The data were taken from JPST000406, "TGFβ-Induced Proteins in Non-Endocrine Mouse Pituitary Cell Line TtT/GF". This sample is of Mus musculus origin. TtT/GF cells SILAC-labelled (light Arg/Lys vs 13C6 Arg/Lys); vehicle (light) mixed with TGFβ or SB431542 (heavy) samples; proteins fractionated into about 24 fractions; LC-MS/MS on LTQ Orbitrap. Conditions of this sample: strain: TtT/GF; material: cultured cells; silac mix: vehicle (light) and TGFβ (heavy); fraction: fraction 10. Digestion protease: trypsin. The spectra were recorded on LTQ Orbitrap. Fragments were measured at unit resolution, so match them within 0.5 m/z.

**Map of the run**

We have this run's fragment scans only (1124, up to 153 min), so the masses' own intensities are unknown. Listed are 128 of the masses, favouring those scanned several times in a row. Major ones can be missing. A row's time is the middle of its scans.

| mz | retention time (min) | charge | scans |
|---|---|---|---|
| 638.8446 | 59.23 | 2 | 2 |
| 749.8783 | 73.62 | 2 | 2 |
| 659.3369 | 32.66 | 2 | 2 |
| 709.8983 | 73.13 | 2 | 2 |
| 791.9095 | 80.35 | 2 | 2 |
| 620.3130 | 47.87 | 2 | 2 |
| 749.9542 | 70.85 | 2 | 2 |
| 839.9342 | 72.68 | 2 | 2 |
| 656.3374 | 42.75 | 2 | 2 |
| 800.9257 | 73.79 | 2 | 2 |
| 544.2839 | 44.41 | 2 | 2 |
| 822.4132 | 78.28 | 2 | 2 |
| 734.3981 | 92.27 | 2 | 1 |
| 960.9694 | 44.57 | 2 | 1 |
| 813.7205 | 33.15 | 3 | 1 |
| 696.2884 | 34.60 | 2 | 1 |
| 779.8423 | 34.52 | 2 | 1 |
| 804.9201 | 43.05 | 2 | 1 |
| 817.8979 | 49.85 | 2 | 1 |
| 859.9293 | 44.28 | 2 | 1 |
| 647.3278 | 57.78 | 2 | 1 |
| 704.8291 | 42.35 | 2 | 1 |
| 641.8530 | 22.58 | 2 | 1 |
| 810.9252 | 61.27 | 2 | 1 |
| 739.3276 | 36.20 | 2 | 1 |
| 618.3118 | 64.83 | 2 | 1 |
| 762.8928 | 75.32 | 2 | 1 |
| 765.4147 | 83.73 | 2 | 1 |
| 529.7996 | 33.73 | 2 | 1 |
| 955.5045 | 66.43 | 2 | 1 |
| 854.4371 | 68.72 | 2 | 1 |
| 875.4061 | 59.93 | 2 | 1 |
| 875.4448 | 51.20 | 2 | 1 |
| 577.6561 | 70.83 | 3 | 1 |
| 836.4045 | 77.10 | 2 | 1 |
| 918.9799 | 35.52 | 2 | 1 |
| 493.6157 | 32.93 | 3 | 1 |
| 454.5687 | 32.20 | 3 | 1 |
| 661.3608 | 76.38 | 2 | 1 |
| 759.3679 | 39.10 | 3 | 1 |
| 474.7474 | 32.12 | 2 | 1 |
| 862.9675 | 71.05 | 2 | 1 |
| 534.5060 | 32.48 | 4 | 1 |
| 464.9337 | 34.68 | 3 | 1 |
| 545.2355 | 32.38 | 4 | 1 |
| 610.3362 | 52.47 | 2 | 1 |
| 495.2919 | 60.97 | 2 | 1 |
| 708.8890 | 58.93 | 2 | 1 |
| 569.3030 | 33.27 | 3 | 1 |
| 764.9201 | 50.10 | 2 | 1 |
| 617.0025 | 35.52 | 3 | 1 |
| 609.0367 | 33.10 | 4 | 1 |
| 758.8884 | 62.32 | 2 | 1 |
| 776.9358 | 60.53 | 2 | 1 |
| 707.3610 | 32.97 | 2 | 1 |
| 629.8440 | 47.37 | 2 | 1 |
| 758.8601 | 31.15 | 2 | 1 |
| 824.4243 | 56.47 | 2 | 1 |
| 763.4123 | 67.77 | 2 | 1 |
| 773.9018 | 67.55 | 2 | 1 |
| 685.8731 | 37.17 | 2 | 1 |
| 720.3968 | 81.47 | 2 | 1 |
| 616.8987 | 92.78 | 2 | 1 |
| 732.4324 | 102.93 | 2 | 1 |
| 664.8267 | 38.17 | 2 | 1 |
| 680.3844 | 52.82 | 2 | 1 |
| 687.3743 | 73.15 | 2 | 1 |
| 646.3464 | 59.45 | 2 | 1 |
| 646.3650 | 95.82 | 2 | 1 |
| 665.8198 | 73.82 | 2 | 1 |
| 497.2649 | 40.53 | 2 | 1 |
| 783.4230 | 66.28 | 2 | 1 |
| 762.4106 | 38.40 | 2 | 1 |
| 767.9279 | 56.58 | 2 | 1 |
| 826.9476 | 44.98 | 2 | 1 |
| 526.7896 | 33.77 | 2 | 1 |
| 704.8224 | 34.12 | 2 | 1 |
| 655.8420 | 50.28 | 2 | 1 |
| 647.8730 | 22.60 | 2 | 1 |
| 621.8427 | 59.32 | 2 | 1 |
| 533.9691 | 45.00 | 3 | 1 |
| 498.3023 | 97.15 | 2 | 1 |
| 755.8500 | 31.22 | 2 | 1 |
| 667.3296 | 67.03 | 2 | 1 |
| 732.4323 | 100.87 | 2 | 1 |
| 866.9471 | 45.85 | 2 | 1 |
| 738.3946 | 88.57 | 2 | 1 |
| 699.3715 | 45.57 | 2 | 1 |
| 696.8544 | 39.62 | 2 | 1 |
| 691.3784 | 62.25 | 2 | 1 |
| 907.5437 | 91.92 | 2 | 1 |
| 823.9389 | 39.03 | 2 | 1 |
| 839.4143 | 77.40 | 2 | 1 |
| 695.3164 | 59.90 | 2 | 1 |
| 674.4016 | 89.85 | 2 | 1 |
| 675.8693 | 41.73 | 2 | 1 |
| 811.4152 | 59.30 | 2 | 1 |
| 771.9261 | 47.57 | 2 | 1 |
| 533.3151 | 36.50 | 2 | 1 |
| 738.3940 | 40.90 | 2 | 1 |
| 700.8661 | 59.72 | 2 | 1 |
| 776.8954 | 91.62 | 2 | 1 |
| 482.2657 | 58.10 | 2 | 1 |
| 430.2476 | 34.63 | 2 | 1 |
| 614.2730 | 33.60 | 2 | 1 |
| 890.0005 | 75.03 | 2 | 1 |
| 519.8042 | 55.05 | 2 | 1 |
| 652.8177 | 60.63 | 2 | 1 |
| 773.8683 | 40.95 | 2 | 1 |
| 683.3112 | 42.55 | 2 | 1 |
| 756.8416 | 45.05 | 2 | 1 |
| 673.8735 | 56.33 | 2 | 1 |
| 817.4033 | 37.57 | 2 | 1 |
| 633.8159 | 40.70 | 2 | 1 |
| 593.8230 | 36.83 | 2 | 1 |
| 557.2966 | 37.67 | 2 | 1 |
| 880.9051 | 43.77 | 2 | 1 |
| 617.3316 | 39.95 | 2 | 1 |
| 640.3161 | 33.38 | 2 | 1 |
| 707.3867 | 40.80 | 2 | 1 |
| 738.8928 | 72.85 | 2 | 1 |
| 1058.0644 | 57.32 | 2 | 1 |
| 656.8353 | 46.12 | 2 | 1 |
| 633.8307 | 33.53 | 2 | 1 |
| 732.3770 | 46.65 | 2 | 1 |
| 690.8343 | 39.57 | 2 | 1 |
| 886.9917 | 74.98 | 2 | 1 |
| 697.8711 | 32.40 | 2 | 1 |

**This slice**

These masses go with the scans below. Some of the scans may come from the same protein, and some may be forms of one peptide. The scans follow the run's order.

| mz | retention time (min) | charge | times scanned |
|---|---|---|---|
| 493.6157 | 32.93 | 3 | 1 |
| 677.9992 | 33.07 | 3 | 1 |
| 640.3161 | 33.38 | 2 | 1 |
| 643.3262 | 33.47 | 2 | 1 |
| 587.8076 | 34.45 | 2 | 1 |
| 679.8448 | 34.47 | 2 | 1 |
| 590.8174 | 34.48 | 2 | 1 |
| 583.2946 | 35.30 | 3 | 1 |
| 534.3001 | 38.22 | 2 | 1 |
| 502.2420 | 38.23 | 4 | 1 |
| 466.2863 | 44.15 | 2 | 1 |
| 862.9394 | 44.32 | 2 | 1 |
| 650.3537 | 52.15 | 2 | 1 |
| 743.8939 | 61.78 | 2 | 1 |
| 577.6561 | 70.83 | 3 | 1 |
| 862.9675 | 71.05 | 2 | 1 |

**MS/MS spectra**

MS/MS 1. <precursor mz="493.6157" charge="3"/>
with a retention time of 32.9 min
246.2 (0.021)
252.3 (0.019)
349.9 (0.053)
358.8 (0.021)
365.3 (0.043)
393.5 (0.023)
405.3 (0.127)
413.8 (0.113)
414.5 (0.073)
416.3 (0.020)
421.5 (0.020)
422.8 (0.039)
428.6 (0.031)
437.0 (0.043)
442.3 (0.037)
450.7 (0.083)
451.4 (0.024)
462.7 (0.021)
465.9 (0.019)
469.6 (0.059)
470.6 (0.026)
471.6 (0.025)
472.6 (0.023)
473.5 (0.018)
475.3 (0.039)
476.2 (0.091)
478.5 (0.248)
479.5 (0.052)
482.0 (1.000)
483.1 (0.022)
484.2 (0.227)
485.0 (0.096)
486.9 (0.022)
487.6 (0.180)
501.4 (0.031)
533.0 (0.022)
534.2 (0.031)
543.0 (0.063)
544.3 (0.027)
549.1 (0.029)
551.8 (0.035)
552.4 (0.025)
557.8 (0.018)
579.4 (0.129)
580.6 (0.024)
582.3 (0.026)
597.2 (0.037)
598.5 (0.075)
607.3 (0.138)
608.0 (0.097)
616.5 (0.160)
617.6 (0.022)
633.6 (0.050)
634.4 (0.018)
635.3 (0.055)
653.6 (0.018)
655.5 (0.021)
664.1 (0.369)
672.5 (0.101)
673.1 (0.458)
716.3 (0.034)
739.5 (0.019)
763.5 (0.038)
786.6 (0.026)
Assignments:
365.3 y3
579.4 y5
358.8 y6++
422.8 y7++
487.6 y8++
616.5 y10++
673.1 y11++
635.3 b5
763.5 b6
450.7 b7++
413.8 y7-H2O++
664.1 y11-H2O++
478.5 y4 or y8-H2O++
607.3 a5 or y10-H2O++
580.6 y5 iso1
Rank 1: K(+6.02)LEEEQHTLLAR(+6.02) (prob. 0.99)

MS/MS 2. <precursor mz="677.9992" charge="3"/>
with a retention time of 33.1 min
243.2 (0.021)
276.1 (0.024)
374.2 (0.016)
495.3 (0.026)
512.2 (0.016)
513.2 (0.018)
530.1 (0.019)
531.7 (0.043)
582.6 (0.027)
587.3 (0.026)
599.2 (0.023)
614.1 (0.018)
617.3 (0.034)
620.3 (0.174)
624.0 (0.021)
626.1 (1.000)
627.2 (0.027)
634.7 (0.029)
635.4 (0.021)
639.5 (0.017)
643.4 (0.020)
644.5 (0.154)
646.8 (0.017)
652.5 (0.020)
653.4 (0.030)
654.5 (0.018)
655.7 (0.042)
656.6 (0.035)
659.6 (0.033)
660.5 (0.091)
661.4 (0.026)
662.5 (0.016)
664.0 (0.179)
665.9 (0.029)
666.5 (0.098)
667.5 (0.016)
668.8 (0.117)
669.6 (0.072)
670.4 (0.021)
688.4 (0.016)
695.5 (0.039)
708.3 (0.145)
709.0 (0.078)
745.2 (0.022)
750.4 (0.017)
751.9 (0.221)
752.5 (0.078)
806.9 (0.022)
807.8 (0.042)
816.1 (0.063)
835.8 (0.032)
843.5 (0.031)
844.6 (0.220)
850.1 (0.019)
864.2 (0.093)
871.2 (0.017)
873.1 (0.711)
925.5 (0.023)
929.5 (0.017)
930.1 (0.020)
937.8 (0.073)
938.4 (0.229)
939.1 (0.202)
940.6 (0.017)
Assignments:
495.3 y4
695.5 y6
925.5 y8
644.5 y11++
708.3 y13++
751.9 y14++
816.1 y15++
844.6 y16++
873.1 y17++
938.4 y18++
626.1 y18+++
617.3 b7
745.2 b9
664.0 y12-H2O++
599.2 b7-H2O
660.5 b14-H2O++
Rank 1: GVMGGQSAGPQHTEAETIQK(+6.02) (prob. 0.99)

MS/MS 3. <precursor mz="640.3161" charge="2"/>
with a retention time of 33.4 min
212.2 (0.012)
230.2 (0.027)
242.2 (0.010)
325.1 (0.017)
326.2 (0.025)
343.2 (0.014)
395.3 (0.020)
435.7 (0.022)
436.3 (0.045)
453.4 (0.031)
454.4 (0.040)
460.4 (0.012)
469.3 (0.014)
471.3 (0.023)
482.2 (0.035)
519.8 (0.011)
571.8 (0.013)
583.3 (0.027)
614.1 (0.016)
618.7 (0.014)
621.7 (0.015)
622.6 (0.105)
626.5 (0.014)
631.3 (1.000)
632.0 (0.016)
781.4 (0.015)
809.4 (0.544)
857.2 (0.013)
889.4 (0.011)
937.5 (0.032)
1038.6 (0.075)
Assignments:
395.3 y3
482.2 y4
583.3 y5
809.4 y7
937.5 y8
1038.6 y9
242.2 b2
471.3 b4
326.2 b3-NH3
453.4 b4-H2O
454.4 b4-NH3
631.3 precursor-H2O++
Rank 1: QLTQPETSYGR (prob. 0.99)

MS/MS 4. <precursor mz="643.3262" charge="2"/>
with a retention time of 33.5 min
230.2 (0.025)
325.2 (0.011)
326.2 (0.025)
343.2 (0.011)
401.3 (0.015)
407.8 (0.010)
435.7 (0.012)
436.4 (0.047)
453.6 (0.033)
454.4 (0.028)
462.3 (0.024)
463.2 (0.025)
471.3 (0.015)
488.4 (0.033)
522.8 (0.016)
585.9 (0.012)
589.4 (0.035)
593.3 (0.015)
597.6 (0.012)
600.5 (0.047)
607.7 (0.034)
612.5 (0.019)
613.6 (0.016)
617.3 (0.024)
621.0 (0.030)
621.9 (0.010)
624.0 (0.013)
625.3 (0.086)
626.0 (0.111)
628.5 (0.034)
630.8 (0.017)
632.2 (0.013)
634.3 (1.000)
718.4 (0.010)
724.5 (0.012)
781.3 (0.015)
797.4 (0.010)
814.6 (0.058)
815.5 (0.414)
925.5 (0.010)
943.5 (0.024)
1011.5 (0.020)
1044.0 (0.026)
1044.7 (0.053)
Compared with scan 3, the neutral mass is about 6.02 Da heavier. Moved by the same mass: scan 3's y4 to 488.4, y5 to 589.4, y7 to 815.5, y8 to 943.5, y9 to 1044.7.
Assignments:
488.4 y4
589.4 y5
815.5 y7
943.5 y8
1044.7 y9
326.2 b3-NH3
454.4 b4-NH3
634.3 precursor-H2O++
Rank 1: QLTQPETSYGR(+6.02) (prob. 0.99)

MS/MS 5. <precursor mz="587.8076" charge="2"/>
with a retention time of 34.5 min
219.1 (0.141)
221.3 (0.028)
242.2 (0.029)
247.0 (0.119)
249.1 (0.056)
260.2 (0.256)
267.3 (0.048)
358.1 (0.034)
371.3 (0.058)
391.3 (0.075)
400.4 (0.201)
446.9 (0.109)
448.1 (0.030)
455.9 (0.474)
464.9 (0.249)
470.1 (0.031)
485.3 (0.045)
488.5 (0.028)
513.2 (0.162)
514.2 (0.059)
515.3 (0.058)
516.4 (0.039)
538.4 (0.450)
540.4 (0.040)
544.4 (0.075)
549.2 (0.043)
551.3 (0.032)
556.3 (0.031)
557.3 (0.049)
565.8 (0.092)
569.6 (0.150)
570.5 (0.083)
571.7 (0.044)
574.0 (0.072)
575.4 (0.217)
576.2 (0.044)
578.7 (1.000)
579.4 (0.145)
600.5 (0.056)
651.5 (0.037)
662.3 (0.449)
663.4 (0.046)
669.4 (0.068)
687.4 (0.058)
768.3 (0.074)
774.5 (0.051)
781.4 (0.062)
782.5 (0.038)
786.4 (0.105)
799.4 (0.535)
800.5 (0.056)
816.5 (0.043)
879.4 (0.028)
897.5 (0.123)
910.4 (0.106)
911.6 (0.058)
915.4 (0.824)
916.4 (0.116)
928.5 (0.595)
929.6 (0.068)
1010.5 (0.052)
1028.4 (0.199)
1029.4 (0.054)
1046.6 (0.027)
Assignments:
260.2 y2
575.4 y5
662.3 y6
799.4 y7
400.4 y7++
928.5 y8
464.9 y8++
538.4 y9++
247.0 b2
513.2 b4
687.4 b6
786.4 b7
915.4 b8
1028.4 b9
242.2 y2-H2O
371.3 y3-H2O
557.3 y5-H2O
781.4 y7-H2O
910.4 y8-H2O
455.9 y8-H2O++
358.1 b3-H2O
768.3 b7-H2O
897.5 b8-H2O
1010.5 b9-H2O
219.1 a2
485.3 a4
578.7 precursor-H2O++
514.2 b4 iso1
576.2 y5 iso1
663.4 y6 iso1
782.5 y7-H2O iso1
800.5 y7 iso1
916.4 b8 iso1
929.6 y8 iso1
1029.4 b9 iso1
Rank 1: VFEHSSVELK (prob. 0.99)

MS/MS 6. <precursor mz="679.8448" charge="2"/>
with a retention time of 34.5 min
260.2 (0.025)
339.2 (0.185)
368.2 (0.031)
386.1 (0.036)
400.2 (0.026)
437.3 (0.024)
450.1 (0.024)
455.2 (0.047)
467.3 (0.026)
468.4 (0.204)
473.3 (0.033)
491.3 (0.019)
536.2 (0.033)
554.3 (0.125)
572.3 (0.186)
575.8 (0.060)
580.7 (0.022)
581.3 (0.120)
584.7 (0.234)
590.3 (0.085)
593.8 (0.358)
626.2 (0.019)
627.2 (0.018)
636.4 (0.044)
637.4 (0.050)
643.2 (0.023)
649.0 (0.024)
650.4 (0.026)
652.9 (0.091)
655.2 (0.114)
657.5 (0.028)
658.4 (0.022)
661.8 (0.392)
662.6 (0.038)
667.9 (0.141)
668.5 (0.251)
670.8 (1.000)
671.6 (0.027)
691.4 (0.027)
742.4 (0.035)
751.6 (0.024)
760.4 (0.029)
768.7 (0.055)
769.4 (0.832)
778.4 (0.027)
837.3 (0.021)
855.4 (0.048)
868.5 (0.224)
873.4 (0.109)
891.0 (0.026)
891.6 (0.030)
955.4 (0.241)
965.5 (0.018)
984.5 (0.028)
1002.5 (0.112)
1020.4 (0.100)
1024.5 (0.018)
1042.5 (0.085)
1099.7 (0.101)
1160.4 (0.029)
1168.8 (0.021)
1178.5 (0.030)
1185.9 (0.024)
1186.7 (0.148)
Assignments:
339.2 y3
468.4 y4
581.3 y5
668.5 y6
769.4 y7
868.5 y8
955.4 y9
1042.5 y10
1099.7 y11
1186.7 y12
593.8 y12++
260.2 b3
491.3 b6
590.3 b7
691.4 b8
778.4 b9
891.6 b10
1020.4 b11
1178.5 b13
450.1 y4-H2O
650.4 y6-H2O
1024.5 y10-H2O
386.1 b5-H2O
473.3 b6-H2O
572.3 b7-H2O
760.4 b9-H2O
873.4 b10-H2O
1002.5 b11-H2O
670.8 precursor-H2O++
Rank 1: TASGSSVTSLEGTR(+6.02) (prob. 0.99)

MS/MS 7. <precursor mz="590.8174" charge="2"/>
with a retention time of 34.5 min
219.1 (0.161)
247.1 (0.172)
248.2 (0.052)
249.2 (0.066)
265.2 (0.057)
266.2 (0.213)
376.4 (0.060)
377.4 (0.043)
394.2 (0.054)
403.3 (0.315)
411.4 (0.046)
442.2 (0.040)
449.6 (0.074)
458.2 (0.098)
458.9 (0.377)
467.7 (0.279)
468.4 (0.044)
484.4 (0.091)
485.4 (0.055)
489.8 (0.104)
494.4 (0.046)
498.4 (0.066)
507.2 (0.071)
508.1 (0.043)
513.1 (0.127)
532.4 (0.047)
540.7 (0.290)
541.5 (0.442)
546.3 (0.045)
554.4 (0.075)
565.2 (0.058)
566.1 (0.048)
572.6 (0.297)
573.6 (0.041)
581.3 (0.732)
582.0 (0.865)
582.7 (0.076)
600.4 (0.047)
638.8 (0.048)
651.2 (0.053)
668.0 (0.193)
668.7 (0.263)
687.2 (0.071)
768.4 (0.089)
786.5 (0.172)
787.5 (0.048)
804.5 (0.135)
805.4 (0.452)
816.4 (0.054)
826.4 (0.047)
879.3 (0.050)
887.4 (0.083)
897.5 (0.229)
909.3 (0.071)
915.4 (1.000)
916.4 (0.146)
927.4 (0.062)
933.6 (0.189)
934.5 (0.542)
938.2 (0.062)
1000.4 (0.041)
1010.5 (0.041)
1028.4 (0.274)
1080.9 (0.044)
Against scan 5, this peptide measures about 6.02 Da heavier. Recurring here: that scan's b2, b4, b6, b7, b8 and b9. Shifted by that mass, divided by the ion's charge: scan 5's y2 to 266.2, y5 to 581.3, y7 to 805.4, y7++ to 403.3, y8 to 934.5.
Assignments:
266.2 y2
494.4 y4
581.3 y5
805.4 y7
403.3 y7++
934.5 y8
467.7 y8++
541.5 y9++
247.1 b2
513.1 b4
600.4 b5
687.2 b6
786.5 b7
915.4 b8
458.2 b8++
1028.4 b9
249.2 y2-NH3
768.4 b7-H2O
897.5 b8-H2O
1010.5 b9-H2O
219.1 a2
887.4 a8
582.0 precursor-H2O++
916.4 b8 iso1
Rank 1: VFEHSSVELK(+6.02) (prob. 0.99)

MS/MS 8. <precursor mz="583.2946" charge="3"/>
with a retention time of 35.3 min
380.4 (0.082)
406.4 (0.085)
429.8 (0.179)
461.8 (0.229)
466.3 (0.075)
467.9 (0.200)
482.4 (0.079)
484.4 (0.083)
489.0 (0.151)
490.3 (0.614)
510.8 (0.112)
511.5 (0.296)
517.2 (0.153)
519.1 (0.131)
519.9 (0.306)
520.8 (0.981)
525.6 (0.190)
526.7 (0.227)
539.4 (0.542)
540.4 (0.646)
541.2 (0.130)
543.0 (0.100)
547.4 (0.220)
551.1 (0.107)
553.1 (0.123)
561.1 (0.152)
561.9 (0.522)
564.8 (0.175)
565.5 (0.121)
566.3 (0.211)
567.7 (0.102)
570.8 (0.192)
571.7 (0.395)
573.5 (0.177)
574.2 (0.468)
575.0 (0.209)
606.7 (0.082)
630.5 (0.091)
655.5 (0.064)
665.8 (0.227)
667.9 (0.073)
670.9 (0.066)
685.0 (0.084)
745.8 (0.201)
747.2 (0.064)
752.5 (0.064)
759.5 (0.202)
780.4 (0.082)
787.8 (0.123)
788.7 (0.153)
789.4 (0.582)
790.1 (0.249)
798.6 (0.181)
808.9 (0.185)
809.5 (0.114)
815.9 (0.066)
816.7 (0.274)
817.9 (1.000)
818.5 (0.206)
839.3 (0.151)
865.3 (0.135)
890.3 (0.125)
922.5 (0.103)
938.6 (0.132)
Assignments:
380.4 y3
517.2 y4
630.5 y5
759.5 y6
429.8 y7++
665.8 y11++
745.8 y12++
789.4 y13++
817.9 y14++
519.1 b5
890.3 b8
685.0 b12++
798.6 b14++
Rank 1: IGSC(+57.02)TQQDVELHVQK(+6.02) (prob. 0.99)

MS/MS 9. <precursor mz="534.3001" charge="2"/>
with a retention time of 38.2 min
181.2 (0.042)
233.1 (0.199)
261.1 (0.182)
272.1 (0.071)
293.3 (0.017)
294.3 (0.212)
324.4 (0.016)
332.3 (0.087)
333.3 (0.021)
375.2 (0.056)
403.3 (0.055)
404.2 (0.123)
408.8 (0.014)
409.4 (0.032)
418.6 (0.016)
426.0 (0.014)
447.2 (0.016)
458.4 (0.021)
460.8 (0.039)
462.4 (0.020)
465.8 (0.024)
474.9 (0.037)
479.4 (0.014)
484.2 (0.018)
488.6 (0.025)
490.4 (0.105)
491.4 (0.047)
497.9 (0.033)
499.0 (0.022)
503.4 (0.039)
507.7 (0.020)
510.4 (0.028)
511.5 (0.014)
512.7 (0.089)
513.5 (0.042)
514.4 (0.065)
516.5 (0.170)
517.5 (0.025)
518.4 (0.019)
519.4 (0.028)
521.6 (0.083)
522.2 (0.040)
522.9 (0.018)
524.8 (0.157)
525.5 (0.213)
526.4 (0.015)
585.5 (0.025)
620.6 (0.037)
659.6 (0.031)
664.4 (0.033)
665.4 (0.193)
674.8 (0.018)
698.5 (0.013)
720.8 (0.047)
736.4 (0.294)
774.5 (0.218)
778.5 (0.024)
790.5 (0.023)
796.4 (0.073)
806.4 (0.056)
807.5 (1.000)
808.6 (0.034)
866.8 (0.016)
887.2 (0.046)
Assignments:
181.2 y1
294.3 y2
409.4 y3
665.4 y5
736.4 y6
807.5 y7
404.2 y7++
460.8 y8++
261.1 b2
332.3 b3
403.3 b4
659.6 b6
774.5 b7
519.4 y4-H2O
790.5 y7-NH3
514.4 b5-NH3
233.1 a2
525.5 precursor-H2O++
808.6 y7 iso1
Rank 1: FLAAQQDLR(+6.02) (prob. 0.99)

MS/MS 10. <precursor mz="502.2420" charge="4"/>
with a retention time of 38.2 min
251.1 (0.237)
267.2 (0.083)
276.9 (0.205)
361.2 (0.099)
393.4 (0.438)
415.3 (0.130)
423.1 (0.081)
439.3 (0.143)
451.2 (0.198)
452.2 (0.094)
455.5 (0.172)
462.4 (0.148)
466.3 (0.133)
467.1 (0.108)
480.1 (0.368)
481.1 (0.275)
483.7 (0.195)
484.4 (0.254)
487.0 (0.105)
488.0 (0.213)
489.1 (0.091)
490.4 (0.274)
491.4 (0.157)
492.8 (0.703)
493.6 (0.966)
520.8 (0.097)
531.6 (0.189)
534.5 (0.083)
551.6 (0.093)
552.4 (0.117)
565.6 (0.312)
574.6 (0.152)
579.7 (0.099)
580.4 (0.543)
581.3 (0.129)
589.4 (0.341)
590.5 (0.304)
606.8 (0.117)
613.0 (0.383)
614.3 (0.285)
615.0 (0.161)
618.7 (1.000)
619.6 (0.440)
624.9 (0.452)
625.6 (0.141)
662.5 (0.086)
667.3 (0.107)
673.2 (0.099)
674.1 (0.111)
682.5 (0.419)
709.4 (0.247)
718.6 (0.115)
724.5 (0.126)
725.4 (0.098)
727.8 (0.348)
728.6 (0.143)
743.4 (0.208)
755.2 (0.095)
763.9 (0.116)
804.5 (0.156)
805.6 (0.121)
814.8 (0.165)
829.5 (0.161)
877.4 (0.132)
Assignments:
415.3 y3
552.4 y4
667.3 y5
877.4 y7
520.8 y8++
589.4 y9++
393.4 y9+++
682.5 y11++
763.9 y12++
251.1 b2
480.1 b4
829.5 b7
483.7 b8++
565.6 b9++
727.8 b12++
618.7 b15+++
361.2 b3-H2O
Rank 1: HLQTYGEHYPLDHFDK(+6.02) (prob. 0.99)

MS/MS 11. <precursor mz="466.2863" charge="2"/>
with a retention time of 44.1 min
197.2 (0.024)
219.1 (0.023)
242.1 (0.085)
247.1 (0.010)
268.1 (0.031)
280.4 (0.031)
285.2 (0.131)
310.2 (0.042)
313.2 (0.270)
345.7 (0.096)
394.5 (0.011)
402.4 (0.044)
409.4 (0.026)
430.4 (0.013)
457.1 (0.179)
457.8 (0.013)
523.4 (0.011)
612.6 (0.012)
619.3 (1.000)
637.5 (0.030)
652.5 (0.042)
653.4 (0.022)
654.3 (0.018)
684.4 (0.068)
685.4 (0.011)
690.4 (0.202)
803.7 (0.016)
Assignments:
280.4 y2
409.4 y3
619.3 y5
310.2 y5++
690.4 y6
345.7 y6++
402.4 y7++
242.1 b3
313.2 b4
523.4 b6
652.5 b7
285.2 a4
457.1 precursor-H2O++
653.4 b7 iso1
Rank 1: AGLAPLEVR(+6.02) (prob. 0.99)

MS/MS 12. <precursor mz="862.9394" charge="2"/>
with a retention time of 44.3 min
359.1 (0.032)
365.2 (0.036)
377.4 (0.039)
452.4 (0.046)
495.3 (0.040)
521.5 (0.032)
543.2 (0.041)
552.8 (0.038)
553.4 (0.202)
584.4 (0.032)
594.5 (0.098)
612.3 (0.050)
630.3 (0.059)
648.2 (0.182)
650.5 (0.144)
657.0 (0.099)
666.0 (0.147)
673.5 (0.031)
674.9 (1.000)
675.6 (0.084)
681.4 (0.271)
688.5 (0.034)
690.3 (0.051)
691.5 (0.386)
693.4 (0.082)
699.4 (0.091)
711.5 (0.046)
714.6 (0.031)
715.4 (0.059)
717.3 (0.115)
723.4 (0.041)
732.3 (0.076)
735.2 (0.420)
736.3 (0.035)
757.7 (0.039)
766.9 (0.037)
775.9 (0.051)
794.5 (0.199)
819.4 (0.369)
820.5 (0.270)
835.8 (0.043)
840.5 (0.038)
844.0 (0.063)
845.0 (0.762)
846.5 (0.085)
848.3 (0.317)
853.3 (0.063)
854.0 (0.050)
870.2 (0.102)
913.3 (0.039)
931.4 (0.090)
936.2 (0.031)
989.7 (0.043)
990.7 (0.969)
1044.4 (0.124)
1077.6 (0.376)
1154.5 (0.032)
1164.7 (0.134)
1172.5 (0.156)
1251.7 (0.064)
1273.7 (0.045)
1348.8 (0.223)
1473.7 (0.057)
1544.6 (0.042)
Assignments:
365.2 y3
452.4 y4
553.4 y5
681.4 y6
794.5 y7
990.7 y9
1077.6 y10
1164.7 y11
1251.7 y12
1348.8 y13
674.9 y13++
775.9 y15++
819.4 y16++
648.2 b7
735.2 b8
931.4 b10
1044.4 b11
1172.5 b12
1273.7 b13
1473.7 b15
1544.6 b16
666.0 y13-H2O++
723.4 y14-H2O++
766.9 y15-H2O++
359.1 b4-H2O
543.2 b6-H2O
630.3 b7-H2O
717.3 b8-H2O
1154.5 b12-H2O
736.3 b8 iso1
Rank 1: SSSDPSSSPVLQTSLAR(+6.02) (prob. 0.99)

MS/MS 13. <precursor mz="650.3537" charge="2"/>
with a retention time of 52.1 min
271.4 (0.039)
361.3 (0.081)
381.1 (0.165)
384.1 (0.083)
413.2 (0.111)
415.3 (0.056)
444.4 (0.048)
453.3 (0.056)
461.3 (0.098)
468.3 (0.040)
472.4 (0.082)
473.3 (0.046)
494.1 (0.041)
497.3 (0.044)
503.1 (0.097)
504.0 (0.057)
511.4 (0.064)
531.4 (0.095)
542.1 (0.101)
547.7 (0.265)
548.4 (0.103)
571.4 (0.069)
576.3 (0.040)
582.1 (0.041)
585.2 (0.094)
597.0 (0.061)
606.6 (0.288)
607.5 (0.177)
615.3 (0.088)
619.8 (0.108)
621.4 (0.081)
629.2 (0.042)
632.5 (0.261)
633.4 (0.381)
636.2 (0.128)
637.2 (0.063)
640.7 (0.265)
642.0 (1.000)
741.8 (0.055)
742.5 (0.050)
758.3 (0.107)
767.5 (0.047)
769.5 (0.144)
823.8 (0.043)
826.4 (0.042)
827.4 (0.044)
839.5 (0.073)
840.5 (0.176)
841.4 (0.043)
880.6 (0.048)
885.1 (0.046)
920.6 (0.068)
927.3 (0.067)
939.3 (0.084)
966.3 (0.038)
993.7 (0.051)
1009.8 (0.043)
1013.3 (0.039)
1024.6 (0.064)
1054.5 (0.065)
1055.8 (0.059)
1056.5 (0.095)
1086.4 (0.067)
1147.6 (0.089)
Assignments:
413.2 y3
542.1 y4
769.5 y7
840.5 y8
939.3 y9
361.3 b3
531.4 b5
758.3 b8
1147.6 b11
571.4 b6-NH3
841.4 y8 iso1
Rank 1: VNFVAGAVEPYK(+6.02) (prob. 0.99)

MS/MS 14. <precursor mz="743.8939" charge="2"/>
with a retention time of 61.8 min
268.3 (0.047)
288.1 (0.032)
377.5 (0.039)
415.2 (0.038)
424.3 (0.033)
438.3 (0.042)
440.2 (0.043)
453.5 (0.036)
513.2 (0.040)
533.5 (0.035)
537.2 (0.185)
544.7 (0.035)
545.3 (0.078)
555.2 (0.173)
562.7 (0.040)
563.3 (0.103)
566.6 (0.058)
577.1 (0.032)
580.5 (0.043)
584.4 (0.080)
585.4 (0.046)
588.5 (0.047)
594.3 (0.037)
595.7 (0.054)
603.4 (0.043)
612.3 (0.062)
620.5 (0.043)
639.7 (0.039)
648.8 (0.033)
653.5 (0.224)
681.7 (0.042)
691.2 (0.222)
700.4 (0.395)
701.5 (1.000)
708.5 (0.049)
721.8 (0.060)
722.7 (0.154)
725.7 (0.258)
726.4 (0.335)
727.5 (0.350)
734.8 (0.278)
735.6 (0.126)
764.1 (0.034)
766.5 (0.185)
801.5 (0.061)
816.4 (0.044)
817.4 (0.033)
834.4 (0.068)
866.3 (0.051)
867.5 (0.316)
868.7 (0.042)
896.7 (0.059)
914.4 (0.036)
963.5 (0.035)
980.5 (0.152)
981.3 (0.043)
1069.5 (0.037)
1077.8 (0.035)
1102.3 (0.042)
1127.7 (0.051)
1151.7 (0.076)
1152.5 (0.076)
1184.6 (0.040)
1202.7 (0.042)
Assignments:
268.3 y2
438.3 y4
653.5 y6
766.5 y7
867.5 y8
980.5 y9
1127.7 y10
700.4 y13++
620.5 b6
834.4 b8
963.5 y9-NH3
603.4 b6-NH3
816.4 b8-H2O
1202.7 b12-NH3
734.8 precursor-H2O++
868.7 y8 iso1
981.3 y9 iso1
Rank 1: STGNFLTLSQAVDK(+6.02) (prob. 0.99)

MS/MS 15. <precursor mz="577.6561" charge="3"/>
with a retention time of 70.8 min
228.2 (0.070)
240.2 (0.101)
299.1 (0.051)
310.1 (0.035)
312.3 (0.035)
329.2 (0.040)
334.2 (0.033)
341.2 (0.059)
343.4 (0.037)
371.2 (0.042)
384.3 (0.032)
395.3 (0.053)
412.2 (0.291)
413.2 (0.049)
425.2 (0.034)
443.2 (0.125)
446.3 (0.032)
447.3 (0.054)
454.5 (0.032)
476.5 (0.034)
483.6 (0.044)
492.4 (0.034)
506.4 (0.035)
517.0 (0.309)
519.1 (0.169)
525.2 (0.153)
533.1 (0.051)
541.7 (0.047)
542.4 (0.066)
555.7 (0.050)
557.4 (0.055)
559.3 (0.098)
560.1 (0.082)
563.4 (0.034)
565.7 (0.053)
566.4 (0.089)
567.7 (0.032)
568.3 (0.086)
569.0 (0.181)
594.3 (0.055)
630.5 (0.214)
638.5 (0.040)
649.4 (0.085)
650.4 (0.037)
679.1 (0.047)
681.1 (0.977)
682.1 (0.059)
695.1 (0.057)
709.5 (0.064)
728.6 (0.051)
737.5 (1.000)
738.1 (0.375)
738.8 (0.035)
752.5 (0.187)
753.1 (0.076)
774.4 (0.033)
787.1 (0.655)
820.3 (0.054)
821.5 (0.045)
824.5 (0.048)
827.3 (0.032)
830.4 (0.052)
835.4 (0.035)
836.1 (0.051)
Assignments:
310.1 y2
649.4 y5
443.2 y7++
517.0 y8++
566.4 y9++
630.5 y10++
681.1 y11++
737.5 y12++
787.1 y13++
525.2 y13+++
371.2 b4
240.2 b3-H2O
650.4 y5 iso1
Rank 1: ASVITQVFHVPLEER(+6.02) (prob. 0.99)

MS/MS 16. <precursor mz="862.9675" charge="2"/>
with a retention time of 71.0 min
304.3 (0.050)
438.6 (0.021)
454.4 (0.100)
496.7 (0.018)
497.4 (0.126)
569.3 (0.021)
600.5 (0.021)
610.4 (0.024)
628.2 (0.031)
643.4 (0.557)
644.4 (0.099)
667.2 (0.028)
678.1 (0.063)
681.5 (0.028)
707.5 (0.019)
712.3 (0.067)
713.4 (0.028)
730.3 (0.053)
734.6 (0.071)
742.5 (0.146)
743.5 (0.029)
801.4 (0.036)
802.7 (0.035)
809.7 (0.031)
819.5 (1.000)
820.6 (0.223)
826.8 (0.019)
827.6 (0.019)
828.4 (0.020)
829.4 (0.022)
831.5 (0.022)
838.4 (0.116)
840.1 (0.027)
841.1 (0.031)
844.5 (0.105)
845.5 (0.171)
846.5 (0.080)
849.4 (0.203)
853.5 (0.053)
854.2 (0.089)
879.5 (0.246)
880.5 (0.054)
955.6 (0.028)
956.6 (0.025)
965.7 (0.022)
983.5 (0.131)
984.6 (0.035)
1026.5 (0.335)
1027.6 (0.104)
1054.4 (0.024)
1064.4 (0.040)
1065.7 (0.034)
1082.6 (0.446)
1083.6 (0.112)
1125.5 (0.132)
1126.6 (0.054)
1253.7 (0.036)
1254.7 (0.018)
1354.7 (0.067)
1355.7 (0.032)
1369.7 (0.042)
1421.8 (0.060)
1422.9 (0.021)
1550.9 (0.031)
Assignments:
643.4 y5
742.5 y6
879.5 y7
1026.5 y8
1125.5 y9
1253.7 y10
1354.7 y11
734.6 y12++
600.5 b6
846.5 b8
983.5 b9
1082.6 b10
1421.8 b13
1550.9 b14
454.4 b5-H2O
681.5 b7-H2O
828.4 b8-H2O
829.4 b8-NH3
965.7 b9-H2O
955.6 a9
854.2 precursor-H2O++
644.4 y5 iso1
743.5 y6 iso1
880.5 y7 iso1
984.6 b9 iso1
1027.6 y8 iso1
1083.6 b10 iso1
1126.6 y9 iso1
1254.7 y10 iso1
1355.7 y11 iso1
1422.9 b13 iso1
Rank 1: ASVITQVFHVPLEER (prob. 0.99)

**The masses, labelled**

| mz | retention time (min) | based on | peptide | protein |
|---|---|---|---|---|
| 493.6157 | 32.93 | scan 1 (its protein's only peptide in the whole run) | K(+6.02)LEEEQHTLLAR(+6.02) | Ikbip (rests on one peptide) |
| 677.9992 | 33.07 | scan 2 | GVMGGQSAGPQHTEAETIQK(+6.02) | Uso1 |
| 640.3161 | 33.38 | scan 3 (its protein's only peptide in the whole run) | QLTQPETSYGR | Dbnl (rests on one peptide) |
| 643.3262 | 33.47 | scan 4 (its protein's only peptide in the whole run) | QLTQPETSYGR(+6.02) | Dbnl (rests on one peptide) |
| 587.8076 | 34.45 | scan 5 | VFEHSSVELK | Esd |
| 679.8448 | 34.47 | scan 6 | TASGSSVTSLEGTR(+6.02) | Ndrg1 |
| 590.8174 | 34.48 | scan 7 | VFEHSSVELK(+6.02) | Esd |
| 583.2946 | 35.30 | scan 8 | IGSC(+57.02)TQQDVELHVQK(+6.02) | Dars1 |
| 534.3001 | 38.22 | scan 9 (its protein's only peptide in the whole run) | FLAAQQDLR(+6.02) | Pvr (rests on one peptide) |
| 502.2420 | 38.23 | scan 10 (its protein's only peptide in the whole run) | HLQTYGEHYPLDHFDK(+6.02) | Bckdha (rests on one peptide) |
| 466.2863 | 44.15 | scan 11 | AGLAPLEVR(+6.02) | Flnb |
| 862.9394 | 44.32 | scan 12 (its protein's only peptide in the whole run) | SSSDPSSSPVLQTSLAR(+6.02) | Ipo4 (rests on one peptide) |
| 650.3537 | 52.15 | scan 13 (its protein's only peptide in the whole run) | VNFVAGAVEPYK(+6.02) | Tcirg1 (rests on one peptide) |
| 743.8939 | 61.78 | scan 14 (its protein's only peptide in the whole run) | STGNFLTLSQAVDK(+6.02) | Lars1 (rests on one peptide) |
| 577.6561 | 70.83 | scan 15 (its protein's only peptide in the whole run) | ASVITQVFHVPLEER(+6.02) | Hdlbp (rests on one peptide) |
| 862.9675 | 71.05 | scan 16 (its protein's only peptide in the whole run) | ASVITQVFHVPLEER | Hdlbp (rests on one peptide) |